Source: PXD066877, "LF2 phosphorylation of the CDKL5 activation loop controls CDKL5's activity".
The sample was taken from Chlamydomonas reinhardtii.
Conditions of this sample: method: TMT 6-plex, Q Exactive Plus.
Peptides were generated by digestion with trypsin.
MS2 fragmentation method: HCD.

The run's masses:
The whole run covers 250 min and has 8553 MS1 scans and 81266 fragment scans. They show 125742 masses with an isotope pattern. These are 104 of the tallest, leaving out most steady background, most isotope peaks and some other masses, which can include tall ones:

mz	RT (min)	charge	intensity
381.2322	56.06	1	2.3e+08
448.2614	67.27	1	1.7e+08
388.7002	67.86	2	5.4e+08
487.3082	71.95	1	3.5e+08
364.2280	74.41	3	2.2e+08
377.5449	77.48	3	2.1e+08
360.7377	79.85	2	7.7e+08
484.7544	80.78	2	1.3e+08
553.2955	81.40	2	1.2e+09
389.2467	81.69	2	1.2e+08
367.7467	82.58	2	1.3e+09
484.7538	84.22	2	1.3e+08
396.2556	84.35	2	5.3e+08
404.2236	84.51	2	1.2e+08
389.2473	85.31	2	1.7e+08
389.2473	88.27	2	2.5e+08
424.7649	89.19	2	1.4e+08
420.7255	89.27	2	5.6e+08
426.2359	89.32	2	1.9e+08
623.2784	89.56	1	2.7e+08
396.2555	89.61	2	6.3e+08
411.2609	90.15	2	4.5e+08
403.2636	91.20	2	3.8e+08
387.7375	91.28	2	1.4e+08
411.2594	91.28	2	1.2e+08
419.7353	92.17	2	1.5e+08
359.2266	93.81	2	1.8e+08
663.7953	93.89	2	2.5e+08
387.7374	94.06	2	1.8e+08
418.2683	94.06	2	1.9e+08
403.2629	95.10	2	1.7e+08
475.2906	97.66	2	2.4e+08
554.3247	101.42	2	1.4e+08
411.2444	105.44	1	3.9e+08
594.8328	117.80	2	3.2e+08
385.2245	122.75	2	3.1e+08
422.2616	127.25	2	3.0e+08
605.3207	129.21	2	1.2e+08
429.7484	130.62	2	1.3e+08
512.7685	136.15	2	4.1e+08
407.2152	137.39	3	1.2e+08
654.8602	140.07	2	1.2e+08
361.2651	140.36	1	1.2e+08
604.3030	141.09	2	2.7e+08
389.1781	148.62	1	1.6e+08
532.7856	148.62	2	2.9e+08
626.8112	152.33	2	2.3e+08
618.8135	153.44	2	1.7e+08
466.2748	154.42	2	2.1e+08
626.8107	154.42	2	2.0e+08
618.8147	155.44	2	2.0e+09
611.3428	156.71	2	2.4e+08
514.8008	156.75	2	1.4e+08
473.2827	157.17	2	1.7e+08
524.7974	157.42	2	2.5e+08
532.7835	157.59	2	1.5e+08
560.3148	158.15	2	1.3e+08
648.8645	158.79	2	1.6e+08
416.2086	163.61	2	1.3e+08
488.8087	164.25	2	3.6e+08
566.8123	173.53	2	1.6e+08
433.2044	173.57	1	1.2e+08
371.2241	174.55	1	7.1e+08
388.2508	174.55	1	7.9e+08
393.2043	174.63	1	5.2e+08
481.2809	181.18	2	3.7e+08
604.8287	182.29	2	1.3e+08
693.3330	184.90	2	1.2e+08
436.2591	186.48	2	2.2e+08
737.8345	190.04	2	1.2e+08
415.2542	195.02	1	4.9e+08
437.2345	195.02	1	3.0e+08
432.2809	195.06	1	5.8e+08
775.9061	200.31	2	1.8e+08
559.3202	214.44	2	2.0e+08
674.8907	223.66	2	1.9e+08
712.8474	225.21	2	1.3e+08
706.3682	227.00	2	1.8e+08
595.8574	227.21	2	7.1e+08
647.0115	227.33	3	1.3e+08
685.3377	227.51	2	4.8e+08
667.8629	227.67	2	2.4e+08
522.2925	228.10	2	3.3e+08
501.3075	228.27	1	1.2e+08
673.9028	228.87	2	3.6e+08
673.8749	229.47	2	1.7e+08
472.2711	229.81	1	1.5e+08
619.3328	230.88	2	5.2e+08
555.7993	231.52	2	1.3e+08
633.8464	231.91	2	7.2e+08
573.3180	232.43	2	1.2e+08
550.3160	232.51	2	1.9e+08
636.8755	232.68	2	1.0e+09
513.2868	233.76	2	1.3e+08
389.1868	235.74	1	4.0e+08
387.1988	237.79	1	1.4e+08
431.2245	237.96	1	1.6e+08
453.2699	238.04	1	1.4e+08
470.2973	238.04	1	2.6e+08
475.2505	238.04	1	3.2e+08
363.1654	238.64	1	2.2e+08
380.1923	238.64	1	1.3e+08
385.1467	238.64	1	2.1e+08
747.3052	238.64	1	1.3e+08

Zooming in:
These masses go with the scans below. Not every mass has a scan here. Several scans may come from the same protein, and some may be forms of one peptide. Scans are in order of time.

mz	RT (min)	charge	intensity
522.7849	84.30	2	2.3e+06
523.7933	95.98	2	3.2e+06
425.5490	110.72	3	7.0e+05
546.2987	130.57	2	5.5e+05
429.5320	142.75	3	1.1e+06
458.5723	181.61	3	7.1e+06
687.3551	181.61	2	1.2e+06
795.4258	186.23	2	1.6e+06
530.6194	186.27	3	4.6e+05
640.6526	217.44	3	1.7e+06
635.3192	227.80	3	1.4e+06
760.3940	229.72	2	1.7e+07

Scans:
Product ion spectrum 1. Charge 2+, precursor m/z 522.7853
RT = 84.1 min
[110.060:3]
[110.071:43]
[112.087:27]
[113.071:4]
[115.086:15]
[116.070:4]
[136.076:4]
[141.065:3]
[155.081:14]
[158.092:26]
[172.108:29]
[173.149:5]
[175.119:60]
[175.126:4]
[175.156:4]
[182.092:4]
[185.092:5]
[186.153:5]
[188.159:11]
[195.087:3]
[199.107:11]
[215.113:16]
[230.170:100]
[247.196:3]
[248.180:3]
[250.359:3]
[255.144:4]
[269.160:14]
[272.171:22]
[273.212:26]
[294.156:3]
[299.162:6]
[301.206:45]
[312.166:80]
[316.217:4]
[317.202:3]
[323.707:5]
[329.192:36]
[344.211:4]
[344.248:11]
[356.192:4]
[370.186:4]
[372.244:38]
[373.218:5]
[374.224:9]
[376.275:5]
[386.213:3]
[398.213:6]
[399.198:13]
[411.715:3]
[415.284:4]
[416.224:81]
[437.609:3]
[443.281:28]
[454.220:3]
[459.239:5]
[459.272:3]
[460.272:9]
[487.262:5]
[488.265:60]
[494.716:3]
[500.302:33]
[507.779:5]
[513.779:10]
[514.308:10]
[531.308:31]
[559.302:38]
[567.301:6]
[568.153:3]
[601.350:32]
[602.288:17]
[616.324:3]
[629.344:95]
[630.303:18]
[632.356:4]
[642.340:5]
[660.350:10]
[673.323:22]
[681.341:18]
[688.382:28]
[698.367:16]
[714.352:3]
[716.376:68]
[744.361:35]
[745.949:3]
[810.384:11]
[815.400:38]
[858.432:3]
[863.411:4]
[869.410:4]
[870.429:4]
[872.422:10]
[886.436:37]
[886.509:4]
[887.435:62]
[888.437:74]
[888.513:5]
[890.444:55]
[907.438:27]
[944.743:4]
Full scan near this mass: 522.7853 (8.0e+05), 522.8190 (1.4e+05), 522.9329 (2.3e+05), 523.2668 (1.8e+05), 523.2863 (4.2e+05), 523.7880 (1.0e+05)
Assigned peaks: 175.119: y1, 329.192: y3, 416.224: y4, 602.288: y6, 673.323: y7, 744.361: y8, 301.206: b1, 372.244: b2, 443.281: b3, 500.302: b4, 629.344: b5, 716.376: b6, 158.092: y1-NH3, 215.113: y2-NH3, 312.166: y3-NH3, 398.213: y4-H2O, 399.198: y4-NH3, 698.367: b6-H2O, 273.212: a1, 344.248: a2, 415.284: a3, 601.350: a5, 688.382: a6, 513.779: parent-H2O^2+, 155.081: internal PG, 185.092: internal SP, 112.087: imm. R-NH3, 230.170: cleaved tag
What it could be:
#1 (+229.16)-AAAGESPGR [99%]
From: non-specific serine/threonine protein kinase (CHLRE_13g570250v5, A0A2K3CZQ7)

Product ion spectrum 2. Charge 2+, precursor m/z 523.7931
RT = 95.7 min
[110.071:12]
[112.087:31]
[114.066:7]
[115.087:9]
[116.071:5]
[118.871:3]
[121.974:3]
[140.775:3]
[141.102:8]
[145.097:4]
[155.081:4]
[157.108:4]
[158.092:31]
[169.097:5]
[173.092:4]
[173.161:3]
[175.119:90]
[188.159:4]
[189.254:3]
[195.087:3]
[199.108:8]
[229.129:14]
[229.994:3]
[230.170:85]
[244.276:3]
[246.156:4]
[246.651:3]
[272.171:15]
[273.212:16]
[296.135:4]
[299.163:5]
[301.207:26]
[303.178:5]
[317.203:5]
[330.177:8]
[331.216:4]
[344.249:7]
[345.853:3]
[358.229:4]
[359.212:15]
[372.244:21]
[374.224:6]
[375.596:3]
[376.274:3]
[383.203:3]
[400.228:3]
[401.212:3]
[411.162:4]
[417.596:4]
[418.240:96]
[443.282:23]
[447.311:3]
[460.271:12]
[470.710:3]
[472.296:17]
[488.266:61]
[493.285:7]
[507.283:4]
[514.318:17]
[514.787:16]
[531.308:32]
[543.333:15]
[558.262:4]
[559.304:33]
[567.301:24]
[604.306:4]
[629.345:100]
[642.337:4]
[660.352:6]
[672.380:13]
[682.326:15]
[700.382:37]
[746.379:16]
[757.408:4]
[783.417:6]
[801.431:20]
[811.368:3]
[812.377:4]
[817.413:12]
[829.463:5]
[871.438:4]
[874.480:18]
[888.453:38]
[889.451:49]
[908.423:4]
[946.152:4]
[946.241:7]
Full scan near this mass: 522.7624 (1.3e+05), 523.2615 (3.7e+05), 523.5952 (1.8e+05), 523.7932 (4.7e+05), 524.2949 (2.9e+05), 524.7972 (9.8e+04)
Assigned peaks: 175.119: y1, 246.156: y2, 418.240: y4, 604.306: y6, 746.379: y8, 301.207: b1, 372.244: b2, 443.282: b3, 514.318: b4, 629.345: b5, 700.382: b6, 801.431: b7, 157.108: y1-H2O, 158.092: y1-NH3, 229.129: y2-NH3, 330.177: y3-NH3, 400.228: y4-H2O, 401.212: y4-NH3, 783.417: b7-H2O, 273.212: a1, 344.249: a2, 514.787: parent-H2O^2+, 145.097: internal AT-CO, 155.081: internal AT-H2O, 173.092: internal AT, 112.087: imm. R-NH3, 230.170: cleaved tag
What it could be:
#1 (+229.16)-AAAADATAR [95%]
From: Ion transport domain-containing protein (CHLRE_01g029400v5, A0A2K3E6L0)

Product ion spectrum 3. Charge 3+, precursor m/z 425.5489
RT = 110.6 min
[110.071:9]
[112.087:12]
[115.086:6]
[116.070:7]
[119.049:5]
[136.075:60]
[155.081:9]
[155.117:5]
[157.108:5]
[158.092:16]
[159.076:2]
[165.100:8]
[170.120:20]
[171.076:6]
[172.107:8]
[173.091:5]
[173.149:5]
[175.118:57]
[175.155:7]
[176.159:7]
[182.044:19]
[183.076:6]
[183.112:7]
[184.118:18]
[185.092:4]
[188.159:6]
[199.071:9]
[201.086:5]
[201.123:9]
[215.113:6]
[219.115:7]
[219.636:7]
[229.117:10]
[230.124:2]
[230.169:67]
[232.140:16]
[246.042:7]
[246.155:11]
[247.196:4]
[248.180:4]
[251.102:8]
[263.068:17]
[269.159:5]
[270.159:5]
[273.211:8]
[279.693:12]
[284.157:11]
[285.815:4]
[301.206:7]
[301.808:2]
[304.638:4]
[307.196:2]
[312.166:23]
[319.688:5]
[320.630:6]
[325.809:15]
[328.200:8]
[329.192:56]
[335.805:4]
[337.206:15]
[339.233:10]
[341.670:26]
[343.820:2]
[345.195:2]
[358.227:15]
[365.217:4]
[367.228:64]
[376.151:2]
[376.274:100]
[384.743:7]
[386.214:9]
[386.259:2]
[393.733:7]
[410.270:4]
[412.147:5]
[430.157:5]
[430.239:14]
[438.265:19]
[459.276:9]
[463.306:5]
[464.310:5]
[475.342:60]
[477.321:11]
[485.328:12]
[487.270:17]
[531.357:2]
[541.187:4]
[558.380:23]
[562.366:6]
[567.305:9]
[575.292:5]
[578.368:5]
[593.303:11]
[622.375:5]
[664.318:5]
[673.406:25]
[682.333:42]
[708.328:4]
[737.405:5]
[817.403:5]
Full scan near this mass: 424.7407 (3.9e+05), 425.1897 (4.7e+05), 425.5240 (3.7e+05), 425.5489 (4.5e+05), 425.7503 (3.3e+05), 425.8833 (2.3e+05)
Assigned peaks: 175.118: y1, 232.140: y2, 329.192: y3, 165.100: y3^2+, 430.239: y4, 593.303: y5, 708.328: y6, 367.228: b1, 184.118: b1^2+, 438.265: b2, 219.636: b2^2+, 567.305: b3, 284.157: b3^2+, 682.333: b4, 341.670: b4^2+, 157.108: y1-H2O, 158.092: y1-NH3, 215.113: y2-NH3, 312.166: y3-NH3, 575.292: y5-H2O, 664.318: b4-H2O, 339.233: a1, 410.270: a2, 110.071: imm. H, 112.087: imm. R-NH3, 136.075: imm. Y, 230.169: cleaved tag
What it could be:
#1 (+229.16)-HAEDYTPGR [99%]
From: non-specific serine/threonine protein kinase (CHLRE_13g570250v5, A0A2K3CZQ7)

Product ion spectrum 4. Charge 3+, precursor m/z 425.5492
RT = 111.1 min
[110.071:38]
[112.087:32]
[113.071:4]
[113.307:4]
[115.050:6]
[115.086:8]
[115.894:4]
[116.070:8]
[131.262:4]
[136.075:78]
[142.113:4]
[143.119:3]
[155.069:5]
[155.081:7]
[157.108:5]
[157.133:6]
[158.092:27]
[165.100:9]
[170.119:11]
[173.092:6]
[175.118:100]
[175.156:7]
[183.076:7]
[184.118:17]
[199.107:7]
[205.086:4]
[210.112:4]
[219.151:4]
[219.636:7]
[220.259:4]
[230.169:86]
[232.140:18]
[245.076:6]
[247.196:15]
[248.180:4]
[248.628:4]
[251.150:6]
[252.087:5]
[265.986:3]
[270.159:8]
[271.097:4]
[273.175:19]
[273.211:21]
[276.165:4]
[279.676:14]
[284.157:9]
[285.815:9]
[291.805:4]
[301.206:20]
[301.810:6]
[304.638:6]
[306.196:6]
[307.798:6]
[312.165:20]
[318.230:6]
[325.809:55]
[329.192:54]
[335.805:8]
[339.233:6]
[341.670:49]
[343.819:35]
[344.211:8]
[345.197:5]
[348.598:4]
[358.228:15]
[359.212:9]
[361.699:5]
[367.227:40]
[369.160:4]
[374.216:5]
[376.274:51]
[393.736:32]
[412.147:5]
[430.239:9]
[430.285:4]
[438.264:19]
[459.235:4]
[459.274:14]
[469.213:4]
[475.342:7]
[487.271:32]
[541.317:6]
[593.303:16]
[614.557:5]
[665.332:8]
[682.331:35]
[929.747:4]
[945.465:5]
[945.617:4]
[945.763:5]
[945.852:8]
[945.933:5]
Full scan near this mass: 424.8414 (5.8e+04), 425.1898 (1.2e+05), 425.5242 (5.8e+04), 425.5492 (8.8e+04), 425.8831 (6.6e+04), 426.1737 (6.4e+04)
The same precursor as scan 3. Shared peaks include that scan's b4, b4^2+, y1, y2, y3, y3^2+, y4 and y5.
Assigned peaks: 175.118: y1, 232.140: y2, 329.192: y3, 165.100: y3^2+, 430.239: y4, 593.303: y5, 367.227: b1, 184.118: b1^2+, 438.264: b2, 219.636: b2^2+, 284.157: b3^2+, 682.331: b4, 341.670: b4^2+, 157.108: y1-H2O, 158.092: y1-NH3, 312.165: y3-NH3, 339.233: a1, 155.081: internal PG, 199.107: internal TP, 245.076: internal ED, 110.071: imm. H, 112.087: imm. R-NH3, 136.075: imm. Y, 230.169: cleaved tag
What it could be:
#1 (+229.16)-HAEDYTPGR [99%]
From: non-specific serine/threonine protein kinase (CHLRE_13g570250v5, A0A2K3CZQ7)

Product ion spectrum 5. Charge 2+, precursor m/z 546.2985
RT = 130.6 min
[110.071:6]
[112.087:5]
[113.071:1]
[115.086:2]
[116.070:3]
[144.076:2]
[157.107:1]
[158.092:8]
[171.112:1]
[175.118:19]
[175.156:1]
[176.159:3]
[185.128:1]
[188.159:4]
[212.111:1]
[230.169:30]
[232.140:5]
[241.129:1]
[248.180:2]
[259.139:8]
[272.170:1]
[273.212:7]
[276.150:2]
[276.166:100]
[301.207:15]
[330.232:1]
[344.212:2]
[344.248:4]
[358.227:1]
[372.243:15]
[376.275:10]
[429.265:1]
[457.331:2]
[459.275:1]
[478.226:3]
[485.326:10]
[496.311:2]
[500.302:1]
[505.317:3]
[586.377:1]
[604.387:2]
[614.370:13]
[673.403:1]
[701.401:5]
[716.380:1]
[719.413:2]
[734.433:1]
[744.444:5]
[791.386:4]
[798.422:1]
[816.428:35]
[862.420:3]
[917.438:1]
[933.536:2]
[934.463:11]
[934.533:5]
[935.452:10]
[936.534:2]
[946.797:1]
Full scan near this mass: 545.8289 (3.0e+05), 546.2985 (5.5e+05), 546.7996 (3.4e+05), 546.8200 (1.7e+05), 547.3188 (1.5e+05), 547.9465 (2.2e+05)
Assigned peaks: 175.118: y1, 276.166: y2, 478.226: y4, 791.386: y7, 301.207: b1, 372.243: b2, 485.326: b3, 614.370: b4, 701.401: b5, 816.428: b6, 157.107: y1-H2O, 158.092: y1-NH3, 259.139: y2-NH3, 798.422: b6-H2O, 273.212: a1, 344.248: a2, 457.331: a3, 586.377: a4, 673.403: a5, 185.128: internal AL, 112.087: imm. R-NH3, 230.169: cleaved tag
What it could be:
#1 (+229.16)-AALESDTR [99%]
From: Uncharacterized protein (CHLRE_06g294950v5, A0A2K3DQI2)

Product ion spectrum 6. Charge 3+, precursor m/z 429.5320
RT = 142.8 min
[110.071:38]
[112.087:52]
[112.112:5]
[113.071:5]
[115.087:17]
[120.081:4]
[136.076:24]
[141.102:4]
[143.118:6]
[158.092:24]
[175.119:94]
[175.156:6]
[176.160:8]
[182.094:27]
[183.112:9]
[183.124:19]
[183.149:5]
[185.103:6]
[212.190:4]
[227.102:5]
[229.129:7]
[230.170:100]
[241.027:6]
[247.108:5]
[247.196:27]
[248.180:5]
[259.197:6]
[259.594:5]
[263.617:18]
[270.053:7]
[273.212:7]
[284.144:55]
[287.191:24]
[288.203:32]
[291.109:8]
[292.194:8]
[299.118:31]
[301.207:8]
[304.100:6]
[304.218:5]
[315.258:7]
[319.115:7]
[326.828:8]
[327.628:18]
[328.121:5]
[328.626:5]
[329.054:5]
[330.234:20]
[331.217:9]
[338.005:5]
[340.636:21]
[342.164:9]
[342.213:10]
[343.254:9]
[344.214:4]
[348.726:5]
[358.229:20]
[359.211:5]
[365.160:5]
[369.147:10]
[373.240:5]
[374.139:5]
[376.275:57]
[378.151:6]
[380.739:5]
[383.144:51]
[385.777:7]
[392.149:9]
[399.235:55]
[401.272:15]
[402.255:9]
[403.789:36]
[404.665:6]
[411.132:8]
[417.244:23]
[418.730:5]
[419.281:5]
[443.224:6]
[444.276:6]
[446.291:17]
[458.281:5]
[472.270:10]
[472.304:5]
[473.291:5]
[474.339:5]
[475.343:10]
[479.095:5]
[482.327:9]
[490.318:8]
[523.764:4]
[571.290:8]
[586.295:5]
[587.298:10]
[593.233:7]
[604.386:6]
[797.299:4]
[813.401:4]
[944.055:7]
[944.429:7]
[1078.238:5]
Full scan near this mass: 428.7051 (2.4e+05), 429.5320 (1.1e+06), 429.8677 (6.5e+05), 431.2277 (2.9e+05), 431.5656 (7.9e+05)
Assigned peaks: none
What it could be: none found

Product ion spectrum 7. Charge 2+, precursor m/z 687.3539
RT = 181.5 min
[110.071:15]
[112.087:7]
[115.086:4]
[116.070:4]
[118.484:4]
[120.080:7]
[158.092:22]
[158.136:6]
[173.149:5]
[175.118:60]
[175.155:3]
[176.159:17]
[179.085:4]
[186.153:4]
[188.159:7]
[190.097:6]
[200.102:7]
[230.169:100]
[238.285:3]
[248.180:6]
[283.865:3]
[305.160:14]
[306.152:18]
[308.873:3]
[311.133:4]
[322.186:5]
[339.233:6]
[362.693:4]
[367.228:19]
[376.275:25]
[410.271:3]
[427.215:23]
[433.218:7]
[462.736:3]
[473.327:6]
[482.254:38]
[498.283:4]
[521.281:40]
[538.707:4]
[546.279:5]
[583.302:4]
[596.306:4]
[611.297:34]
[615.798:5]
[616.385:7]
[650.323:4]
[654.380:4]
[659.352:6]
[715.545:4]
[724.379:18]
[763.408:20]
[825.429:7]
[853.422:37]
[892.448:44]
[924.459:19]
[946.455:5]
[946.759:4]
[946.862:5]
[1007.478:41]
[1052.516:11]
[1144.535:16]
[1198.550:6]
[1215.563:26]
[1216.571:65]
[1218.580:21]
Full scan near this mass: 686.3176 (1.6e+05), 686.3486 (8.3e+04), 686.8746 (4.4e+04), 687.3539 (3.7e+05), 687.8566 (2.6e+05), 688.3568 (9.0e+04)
Assigned peaks: 175.118: y1, 322.186: y2, 521.281: y4, 650.323: y5, 763.408: y6, 892.448: y7, 1007.478: y8, 367.228: b1, 482.254: b2, 611.297: b3, 724.379: b4, 362.693: b4^2+, 853.422: b5, 427.215: b5^2+, 924.459: b6, 462.736: b6^2+, 1052.516: b7, 158.092: y1-NH3, 305.160: y2-NH3, 433.218: y3-NH3, 339.233: a1, 583.302: a3, 825.429: a5, 200.102: internal AQ, 110.071: imm. H, 112.087: imm. R-NH3, 120.080: imm. F, 230.169: cleaved tag
What it could be:
#1 (+229.16)-HDELEAQFR [99%]
From: Uncharacterized protein (CHLRE_09g416350v5, A8J513)

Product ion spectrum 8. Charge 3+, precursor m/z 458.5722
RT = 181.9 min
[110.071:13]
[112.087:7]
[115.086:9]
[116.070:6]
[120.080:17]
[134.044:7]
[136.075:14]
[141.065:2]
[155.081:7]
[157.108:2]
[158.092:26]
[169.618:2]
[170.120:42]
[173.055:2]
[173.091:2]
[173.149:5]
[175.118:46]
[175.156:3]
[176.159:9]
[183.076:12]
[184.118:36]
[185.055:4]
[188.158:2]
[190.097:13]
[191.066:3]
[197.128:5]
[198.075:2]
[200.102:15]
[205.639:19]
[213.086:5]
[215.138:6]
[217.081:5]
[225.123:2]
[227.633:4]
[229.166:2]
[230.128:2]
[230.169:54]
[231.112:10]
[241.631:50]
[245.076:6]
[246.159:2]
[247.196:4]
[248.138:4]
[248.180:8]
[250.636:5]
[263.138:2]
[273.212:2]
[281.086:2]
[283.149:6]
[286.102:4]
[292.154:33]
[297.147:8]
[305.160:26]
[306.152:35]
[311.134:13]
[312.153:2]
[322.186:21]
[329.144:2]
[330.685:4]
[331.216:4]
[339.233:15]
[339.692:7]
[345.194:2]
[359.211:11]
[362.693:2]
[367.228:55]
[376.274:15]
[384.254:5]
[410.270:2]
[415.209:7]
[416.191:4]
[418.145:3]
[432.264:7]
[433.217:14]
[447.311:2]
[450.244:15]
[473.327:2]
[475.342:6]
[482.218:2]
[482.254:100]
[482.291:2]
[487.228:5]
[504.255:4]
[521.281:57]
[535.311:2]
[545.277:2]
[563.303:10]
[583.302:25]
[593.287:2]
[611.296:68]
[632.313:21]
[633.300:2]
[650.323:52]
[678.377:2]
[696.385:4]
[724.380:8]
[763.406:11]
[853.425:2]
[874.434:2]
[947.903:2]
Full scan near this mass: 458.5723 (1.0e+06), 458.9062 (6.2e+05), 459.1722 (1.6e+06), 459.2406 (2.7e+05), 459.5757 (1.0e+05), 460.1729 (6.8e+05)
Same neutral mass as scan 7, at another charge and at about the same time. The peaks in common include scan 7's b4, b4^2+, b5, y1, y2, y4, y5 and y6.
Assigned peaks: 175.118: y1, 322.186: y2, 450.244: y3, 521.281: y4, 650.323: y5, 763.406: y6, 367.228: b1, 184.118: b1^2+, 482.254: b2, 241.631: b2^2+, 611.296: b3, 306.152: b3^2+, 724.380: b4, 362.693: b4^2+, 853.425: b5, 157.108: y1-H2O, 158.092: y1-NH3, 305.160: y2-NH3, 433.217: y3-NH3, 504.255: y4-NH3, 632.313: y5-H2O, 633.300: y5-NH3, 874.434: y7-H2O, 593.287: b3-H2O, 297.147: b3-H2O^2+, 339.233: a1, 583.302: a3, 696.385: a4, 200.102: internal AQ, 217.081: internal DE-CO, 245.076: internal DE, 311.134: internal EAQ-H2O, 329.144: internal EAQ, 110.071: imm. H, 112.087: imm. R-NH3, 120.080: imm. F, 230.169: cleaved tag
What it could be:
#1 (+229.16)-HDELEAQFR [99%]
From: Uncharacterized protein (CHLRE_09g416350v5, A8J513)

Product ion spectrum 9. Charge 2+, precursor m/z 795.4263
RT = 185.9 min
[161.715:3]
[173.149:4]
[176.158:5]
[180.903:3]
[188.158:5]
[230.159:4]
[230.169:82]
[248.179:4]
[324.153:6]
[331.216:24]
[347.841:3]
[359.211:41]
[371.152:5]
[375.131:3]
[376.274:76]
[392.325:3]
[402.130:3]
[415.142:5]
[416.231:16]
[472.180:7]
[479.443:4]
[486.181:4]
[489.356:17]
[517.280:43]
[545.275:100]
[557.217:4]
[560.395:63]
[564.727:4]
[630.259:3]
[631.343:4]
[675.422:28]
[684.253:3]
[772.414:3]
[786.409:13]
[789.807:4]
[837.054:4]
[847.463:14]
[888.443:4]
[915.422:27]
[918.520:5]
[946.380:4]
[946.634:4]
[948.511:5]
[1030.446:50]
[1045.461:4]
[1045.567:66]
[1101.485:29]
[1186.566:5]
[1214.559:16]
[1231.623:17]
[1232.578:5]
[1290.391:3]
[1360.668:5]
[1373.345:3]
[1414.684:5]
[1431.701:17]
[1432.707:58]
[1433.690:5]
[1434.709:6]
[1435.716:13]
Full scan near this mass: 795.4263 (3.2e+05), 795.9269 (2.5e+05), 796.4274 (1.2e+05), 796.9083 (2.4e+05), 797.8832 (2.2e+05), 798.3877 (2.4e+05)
Assigned peaks: 376.274: y1, 489.356: y2, 560.395: y3, 675.422: y4, 847.463: y6, 948.511: y7, 1045.567: y8, 1231.623: y10, 359.211: b1, 416.231: b2, 545.275: b3, 915.422: b7, 1030.446: b8, 1101.485: b9, 1214.559: b10, 331.216: a1, 517.280: a3, 1186.566: a10, 786.409: parent-H2O^2+, 371.152: internal PTGD, 486.181: internal PTGDD, 557.217: internal PTGDDA, 230.169: cleaved tag
What it could be:
#1 (+229.16)-EGEPTGDDAIK(+229.16) [99%]
From: Uncharacterized protein (CHLRE_09g416350v5, A8J513)

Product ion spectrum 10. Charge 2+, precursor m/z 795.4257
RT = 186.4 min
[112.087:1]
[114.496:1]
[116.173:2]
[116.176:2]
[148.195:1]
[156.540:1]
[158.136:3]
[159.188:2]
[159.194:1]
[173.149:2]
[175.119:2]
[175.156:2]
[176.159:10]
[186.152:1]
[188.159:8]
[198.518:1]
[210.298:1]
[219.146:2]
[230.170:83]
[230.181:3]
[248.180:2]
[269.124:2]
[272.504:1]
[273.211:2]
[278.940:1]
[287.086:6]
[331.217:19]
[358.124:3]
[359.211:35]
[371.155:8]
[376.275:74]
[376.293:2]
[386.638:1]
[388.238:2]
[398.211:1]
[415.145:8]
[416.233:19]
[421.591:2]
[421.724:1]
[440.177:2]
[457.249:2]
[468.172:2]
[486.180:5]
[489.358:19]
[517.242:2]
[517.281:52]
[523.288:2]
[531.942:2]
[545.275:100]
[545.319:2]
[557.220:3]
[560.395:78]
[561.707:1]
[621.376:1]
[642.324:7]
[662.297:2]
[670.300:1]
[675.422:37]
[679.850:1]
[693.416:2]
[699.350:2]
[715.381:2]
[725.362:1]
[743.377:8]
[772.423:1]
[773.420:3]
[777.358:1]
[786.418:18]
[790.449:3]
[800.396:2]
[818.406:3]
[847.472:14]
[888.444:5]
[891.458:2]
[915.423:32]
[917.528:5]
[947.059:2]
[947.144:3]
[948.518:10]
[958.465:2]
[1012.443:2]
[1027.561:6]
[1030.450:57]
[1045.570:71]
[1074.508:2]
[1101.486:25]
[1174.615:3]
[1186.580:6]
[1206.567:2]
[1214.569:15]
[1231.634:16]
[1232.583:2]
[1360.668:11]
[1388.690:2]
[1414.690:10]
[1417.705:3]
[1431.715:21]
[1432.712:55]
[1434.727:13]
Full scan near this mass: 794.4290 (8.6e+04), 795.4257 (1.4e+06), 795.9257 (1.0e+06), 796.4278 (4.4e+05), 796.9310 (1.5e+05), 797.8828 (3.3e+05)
The same precursor as scan 9. Recurring here: that scan's y1, y2, y3, y4, y6, y7, y8 and y10.
Assigned peaks: 376.275: y1, 489.358: y2, 560.395: y3, 675.422: y4, 790.449: y5, 847.472: y6, 948.518: y7, 1045.570: y8, 523.288: y8^2+, 1174.615: y9, 1231.634: y10, 359.211: b1, 416.233: b2, 545.275: b3, 642.324: b4, 743.377: b5, 800.396: b6, 915.423: b7, 1030.450: b8, 1101.486: b9, 1214.569: b10, 773.420: y5-NH3, 1027.561: y8-H2O, 725.362: b5-H2O, 1012.443: b8-H2O, 331.217: a1, 388.238: a2, 517.281: a3, 715.381: a5, 1186.580: a10, 786.418: parent-H2O^2+, 371.155: internal PTGD, 486.180: internal PTGDD, 557.220: internal PTGDDA, 230.170: cleaved tag
What it could be:
#1 (+229.16)-EGEPTGDDAIK(+229.16) [99%]
From: Uncharacterized protein (CHLRE_09g416350v5, A8J513)

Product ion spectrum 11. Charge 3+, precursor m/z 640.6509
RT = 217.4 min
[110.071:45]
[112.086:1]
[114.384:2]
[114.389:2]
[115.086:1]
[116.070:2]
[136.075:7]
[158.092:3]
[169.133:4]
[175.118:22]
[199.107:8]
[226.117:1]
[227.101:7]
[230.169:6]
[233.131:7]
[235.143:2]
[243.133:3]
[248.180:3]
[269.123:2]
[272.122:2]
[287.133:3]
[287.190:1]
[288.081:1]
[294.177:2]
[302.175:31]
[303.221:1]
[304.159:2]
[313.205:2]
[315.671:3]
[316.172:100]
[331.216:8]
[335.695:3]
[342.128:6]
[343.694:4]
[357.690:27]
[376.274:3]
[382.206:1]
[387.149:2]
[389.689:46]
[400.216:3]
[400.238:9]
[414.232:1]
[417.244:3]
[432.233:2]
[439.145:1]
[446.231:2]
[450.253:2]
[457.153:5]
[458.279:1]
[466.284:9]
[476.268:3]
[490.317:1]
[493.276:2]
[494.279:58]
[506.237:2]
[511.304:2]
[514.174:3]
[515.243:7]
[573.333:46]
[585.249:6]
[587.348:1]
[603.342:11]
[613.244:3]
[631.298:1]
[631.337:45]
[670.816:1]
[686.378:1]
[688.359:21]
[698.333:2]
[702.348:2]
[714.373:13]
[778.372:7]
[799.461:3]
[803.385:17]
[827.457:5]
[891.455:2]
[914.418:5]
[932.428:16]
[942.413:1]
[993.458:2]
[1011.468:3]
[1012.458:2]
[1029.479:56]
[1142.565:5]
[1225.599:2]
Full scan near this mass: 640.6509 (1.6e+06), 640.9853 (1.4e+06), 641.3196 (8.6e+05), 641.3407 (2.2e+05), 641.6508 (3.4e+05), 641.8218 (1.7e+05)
Assigned peaks: 175.118: y1, 304.159: y2, 417.244: y3, 573.333: y5, 688.359: y6, 803.385: y7, 932.428: y8, 1029.479: y9, 515.243: y9^2+, 1142.565: y10, 331.216: b1, 494.279: b2, 631.337: b3, 316.172: b3^2+, 778.372: b4, 389.689: b4^2+, 891.455: b5, 446.231: b5^2+, 158.092: y1-NH3, 287.133: y2-NH3, 400.216: y3-NH3, 914.418: y8-H2O, 1011.468: y9-H2O, 1012.458: y9-NH3, 506.237: y9-H2O^2+, 1225.599: y11-CH4SO, 476.268: b2-H2O, 714.373: b4-CH4SO, 827.457: b5-CH4SO, 303.221: a1, 466.284: a2, 603.342: a3, 199.107: internal PE-CO, 227.101: internal PE, 243.133: internal LE, 272.122: internal DGV, 288.081: internal DDG, 342.128: internal PED, 387.149: internal DDGV, 457.153: internal PEDD, 514.174: internal PEDDG, 613.244: internal PEDDGV, 110.071: imm. H, 112.086: imm. R-NH3, 136.075: imm. Y, 230.169: cleaved tag
What it could be:
#1 (+229.16)-TYHM(+15.99)LPEDDGVLER [99%]
From: Uncharacterized protein (CHLRE_09g416350v5, A8J513)

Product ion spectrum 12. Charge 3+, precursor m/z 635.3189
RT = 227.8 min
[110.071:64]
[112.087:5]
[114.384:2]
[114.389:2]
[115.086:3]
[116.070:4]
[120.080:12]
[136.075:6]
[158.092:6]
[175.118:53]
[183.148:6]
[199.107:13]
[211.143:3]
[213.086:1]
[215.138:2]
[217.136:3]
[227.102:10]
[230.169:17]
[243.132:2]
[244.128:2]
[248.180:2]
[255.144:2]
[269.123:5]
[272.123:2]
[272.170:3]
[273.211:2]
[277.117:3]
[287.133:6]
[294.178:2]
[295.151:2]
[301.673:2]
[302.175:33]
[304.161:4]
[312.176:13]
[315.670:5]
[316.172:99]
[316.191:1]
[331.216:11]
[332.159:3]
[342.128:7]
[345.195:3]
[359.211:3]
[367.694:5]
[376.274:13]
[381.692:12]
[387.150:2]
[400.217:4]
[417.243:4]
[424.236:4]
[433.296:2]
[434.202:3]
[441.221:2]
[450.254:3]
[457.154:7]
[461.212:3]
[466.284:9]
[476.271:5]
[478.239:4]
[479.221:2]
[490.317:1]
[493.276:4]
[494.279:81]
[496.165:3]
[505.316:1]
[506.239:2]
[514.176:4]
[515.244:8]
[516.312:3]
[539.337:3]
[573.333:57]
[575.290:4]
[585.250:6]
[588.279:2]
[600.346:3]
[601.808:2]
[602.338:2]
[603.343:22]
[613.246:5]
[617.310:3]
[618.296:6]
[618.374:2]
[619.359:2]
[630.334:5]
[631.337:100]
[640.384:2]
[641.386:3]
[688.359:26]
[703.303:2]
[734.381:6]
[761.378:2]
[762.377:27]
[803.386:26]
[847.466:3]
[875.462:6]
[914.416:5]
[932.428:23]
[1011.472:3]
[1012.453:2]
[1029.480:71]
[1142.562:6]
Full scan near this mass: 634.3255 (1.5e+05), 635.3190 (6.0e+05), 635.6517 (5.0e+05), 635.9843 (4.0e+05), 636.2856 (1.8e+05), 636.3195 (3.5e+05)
Against scan 11, this peptide measures about 16.00 Da lighter. Recurring here: that scan's y3, y5, y6, y7, y8, y9, y9^2+ and y10. Shifted by that mass, divided by the ion's charge: that scan's b4 to 762.377, b4^2+ to 381.692, b5 to 875.462.
Assigned peaks: 175.118: y1, 304.161: y2, 417.243: y3, 516.312: y4, 573.333: y5, 688.359: y6, 803.386: y7, 932.428: y8, 1029.480: y9, 515.244: y9^2+, 1142.562: y10, 331.216: b1, 494.279: b2, 631.337: b3, 316.172: b3^2+, 762.377: b4, 381.692: b4^2+, 875.462: b5, 158.092: y1-NH3, 287.133: y2-NH3, 400.217: y3-NH3, 914.416: y8-H2O, 1011.472: y9-H2O, 1012.453: y9-NH3, 506.239: y9-H2O^2+, 476.271: b2-H2O, 466.284: a2, 603.343: a3, 734.381: a4, 847.466: a5, 183.148: internal LP-CO, 199.107: internal PE-CO, 211.143: internal LP, 215.138: internal LE-CO, 227.102: internal PE, 243.132: internal LE, 272.123: internal DGV, 342.128: internal PED, 387.150: internal DDGV, 457.154: internal PEDD, 514.176: internal PEDDG, 613.246: internal PEDDGV, 110.071: imm. H, 112.087: imm. R-NH3, 136.075: imm. Y, 230.169: cleaved tag
What it could be:
#1 (+229.16)-TYHMLPEDDGVLER [99%]
From: Uncharacterized protein (CHLRE_09g416350v5, A8J513)

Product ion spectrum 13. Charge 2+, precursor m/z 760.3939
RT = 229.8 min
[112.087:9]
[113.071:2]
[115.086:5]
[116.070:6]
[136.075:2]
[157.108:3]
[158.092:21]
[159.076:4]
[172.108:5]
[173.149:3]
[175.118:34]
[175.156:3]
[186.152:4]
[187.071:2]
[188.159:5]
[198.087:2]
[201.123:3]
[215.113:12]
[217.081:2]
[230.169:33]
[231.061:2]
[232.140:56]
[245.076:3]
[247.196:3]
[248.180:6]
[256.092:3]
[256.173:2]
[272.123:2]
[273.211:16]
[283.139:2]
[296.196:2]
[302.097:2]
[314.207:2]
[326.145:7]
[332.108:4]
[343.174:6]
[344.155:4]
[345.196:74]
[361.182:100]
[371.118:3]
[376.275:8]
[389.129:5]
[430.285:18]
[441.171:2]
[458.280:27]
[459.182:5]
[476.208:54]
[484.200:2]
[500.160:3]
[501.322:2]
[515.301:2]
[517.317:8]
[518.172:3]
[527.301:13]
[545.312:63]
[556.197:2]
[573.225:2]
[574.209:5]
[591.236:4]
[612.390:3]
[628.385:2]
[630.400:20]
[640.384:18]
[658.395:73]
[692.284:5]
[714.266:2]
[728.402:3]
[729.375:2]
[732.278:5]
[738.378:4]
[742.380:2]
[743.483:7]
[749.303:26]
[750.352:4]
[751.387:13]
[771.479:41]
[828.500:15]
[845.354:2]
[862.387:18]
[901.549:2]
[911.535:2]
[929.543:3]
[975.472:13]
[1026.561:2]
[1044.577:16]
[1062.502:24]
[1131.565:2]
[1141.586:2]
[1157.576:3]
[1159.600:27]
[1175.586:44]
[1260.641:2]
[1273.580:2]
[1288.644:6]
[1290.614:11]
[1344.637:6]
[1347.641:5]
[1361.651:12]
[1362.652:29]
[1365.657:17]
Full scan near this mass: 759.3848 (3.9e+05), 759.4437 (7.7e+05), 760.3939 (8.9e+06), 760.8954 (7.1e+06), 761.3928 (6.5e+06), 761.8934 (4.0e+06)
Assigned peaks: 175.118: y1, 232.140: y2, 361.182: y3, 476.208: y4, 591.236: y5, 692.284: y6, 749.303: y7, 862.387: y8, 975.472: y9, 1062.502: y10, 1175.586: y11, 345.196: b1, 458.280: b2, 545.312: b3, 658.395: b4, 771.479: b5, 828.500: b6, 929.543: b7, 1044.577: b8, 1159.600: b9, 1288.644: b10, 157.108: y1-H2O, 158.092: y1-NH3, 215.113: y2-NH3, 343.174: y3-H2O, 344.155: y3-NH3, 459.182: y4-NH3, 573.225: y5-H2O, 574.209: y5-NH3, 732.278: y7-NH3, 845.354: y8-NH3, 1157.576: y11-H2O, 527.301: b3-H2O, 640.384: b4-H2O, 911.535: b7-H2O, 1026.561: b8-H2O, 1141.586: b9-H2O, 430.285: a2, 517.317: a3, 630.400: a4, 743.483: a5, 901.549: a7, 1260.641: a10, 751.387: parent-H2O^2+, 159.076: internal GT, 187.071: internal EG, 201.123: internal LS, 217.081: internal TD, 231.061: internal DD, 245.076: internal DE, 296.196: internal LSL-H2O, 302.097: internal DEG, 314.207: internal LSL, 332.108: internal TDD, 389.129: internal GTDD, 112.087: imm. R-NH3, 230.169: cleaved tag
What it could be:
#1 (+229.16)-DLSLIGTDDEGR [99%]
From: Uncharacterized protein (CHLRE_16g665850v5, A0A2K3CTU9)

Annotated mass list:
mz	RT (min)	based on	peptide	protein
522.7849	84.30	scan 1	(+229.16)-AAAGESPGR	non-specific serine/threonine protein kinase (A0A2K3CZQ7)
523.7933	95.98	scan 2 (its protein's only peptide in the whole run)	(+229.16)-AAAADATAR	Ion transport domain-containing protein (A0A2K3E6L0) (rests on one peptide)
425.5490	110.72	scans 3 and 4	(+229.16)-HAEDYTPGR	non-specific serine/threonine protein kinase (A0A2K3CZQ7)
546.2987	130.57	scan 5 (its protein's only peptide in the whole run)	(+229.16)-AALESDTR	Uncharacterized protein (A0A2K3DQI2) (rests on one peptide)
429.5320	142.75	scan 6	unknown	-
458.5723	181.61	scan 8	(+229.16)-HDELEAQFR	Uncharacterized protein (A8J513)
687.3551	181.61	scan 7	(+229.16)-HDELEAQFR	Uncharacterized protein (A8J513)
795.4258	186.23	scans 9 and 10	(+229.16)-EGEPTGDDAIK(+229.16)	Uncharacterized protein (A8J513)
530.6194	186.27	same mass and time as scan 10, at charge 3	(+229.16)-EGEPTGDDAIK(+229.16)	Uncharacterized protein (A8J513)
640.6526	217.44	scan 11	(+229.16)-TYHM(+15.99)LPEDDGVLER	Uncharacterized protein (A8J513)
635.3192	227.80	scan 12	(+229.16)-TYHMLPEDDGVLER	Uncharacterized protein (A8J513)
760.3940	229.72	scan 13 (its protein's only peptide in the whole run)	(+229.16)-DLSLIGTDDEGR	Uncharacterized protein (A0A2K3CTU9) (rests on one peptide)

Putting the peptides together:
- Scans 1, 3 and 4: 2 peptides of non-specific serine/threonine protein kinase (CHLRE_13g570250v5, A0A2K3CZQ7). These scans cover residues 2080-2088 and 2112-2120 of its 2125 residues.
- Scans 7, 8, 9, 10, 11 and 12: 3 peptides of Uncharacterized protein (CHLRE_09g416350v5, A8J513). These scans cover residues 48-56, 91-101 and 169-182 of its 334 residues.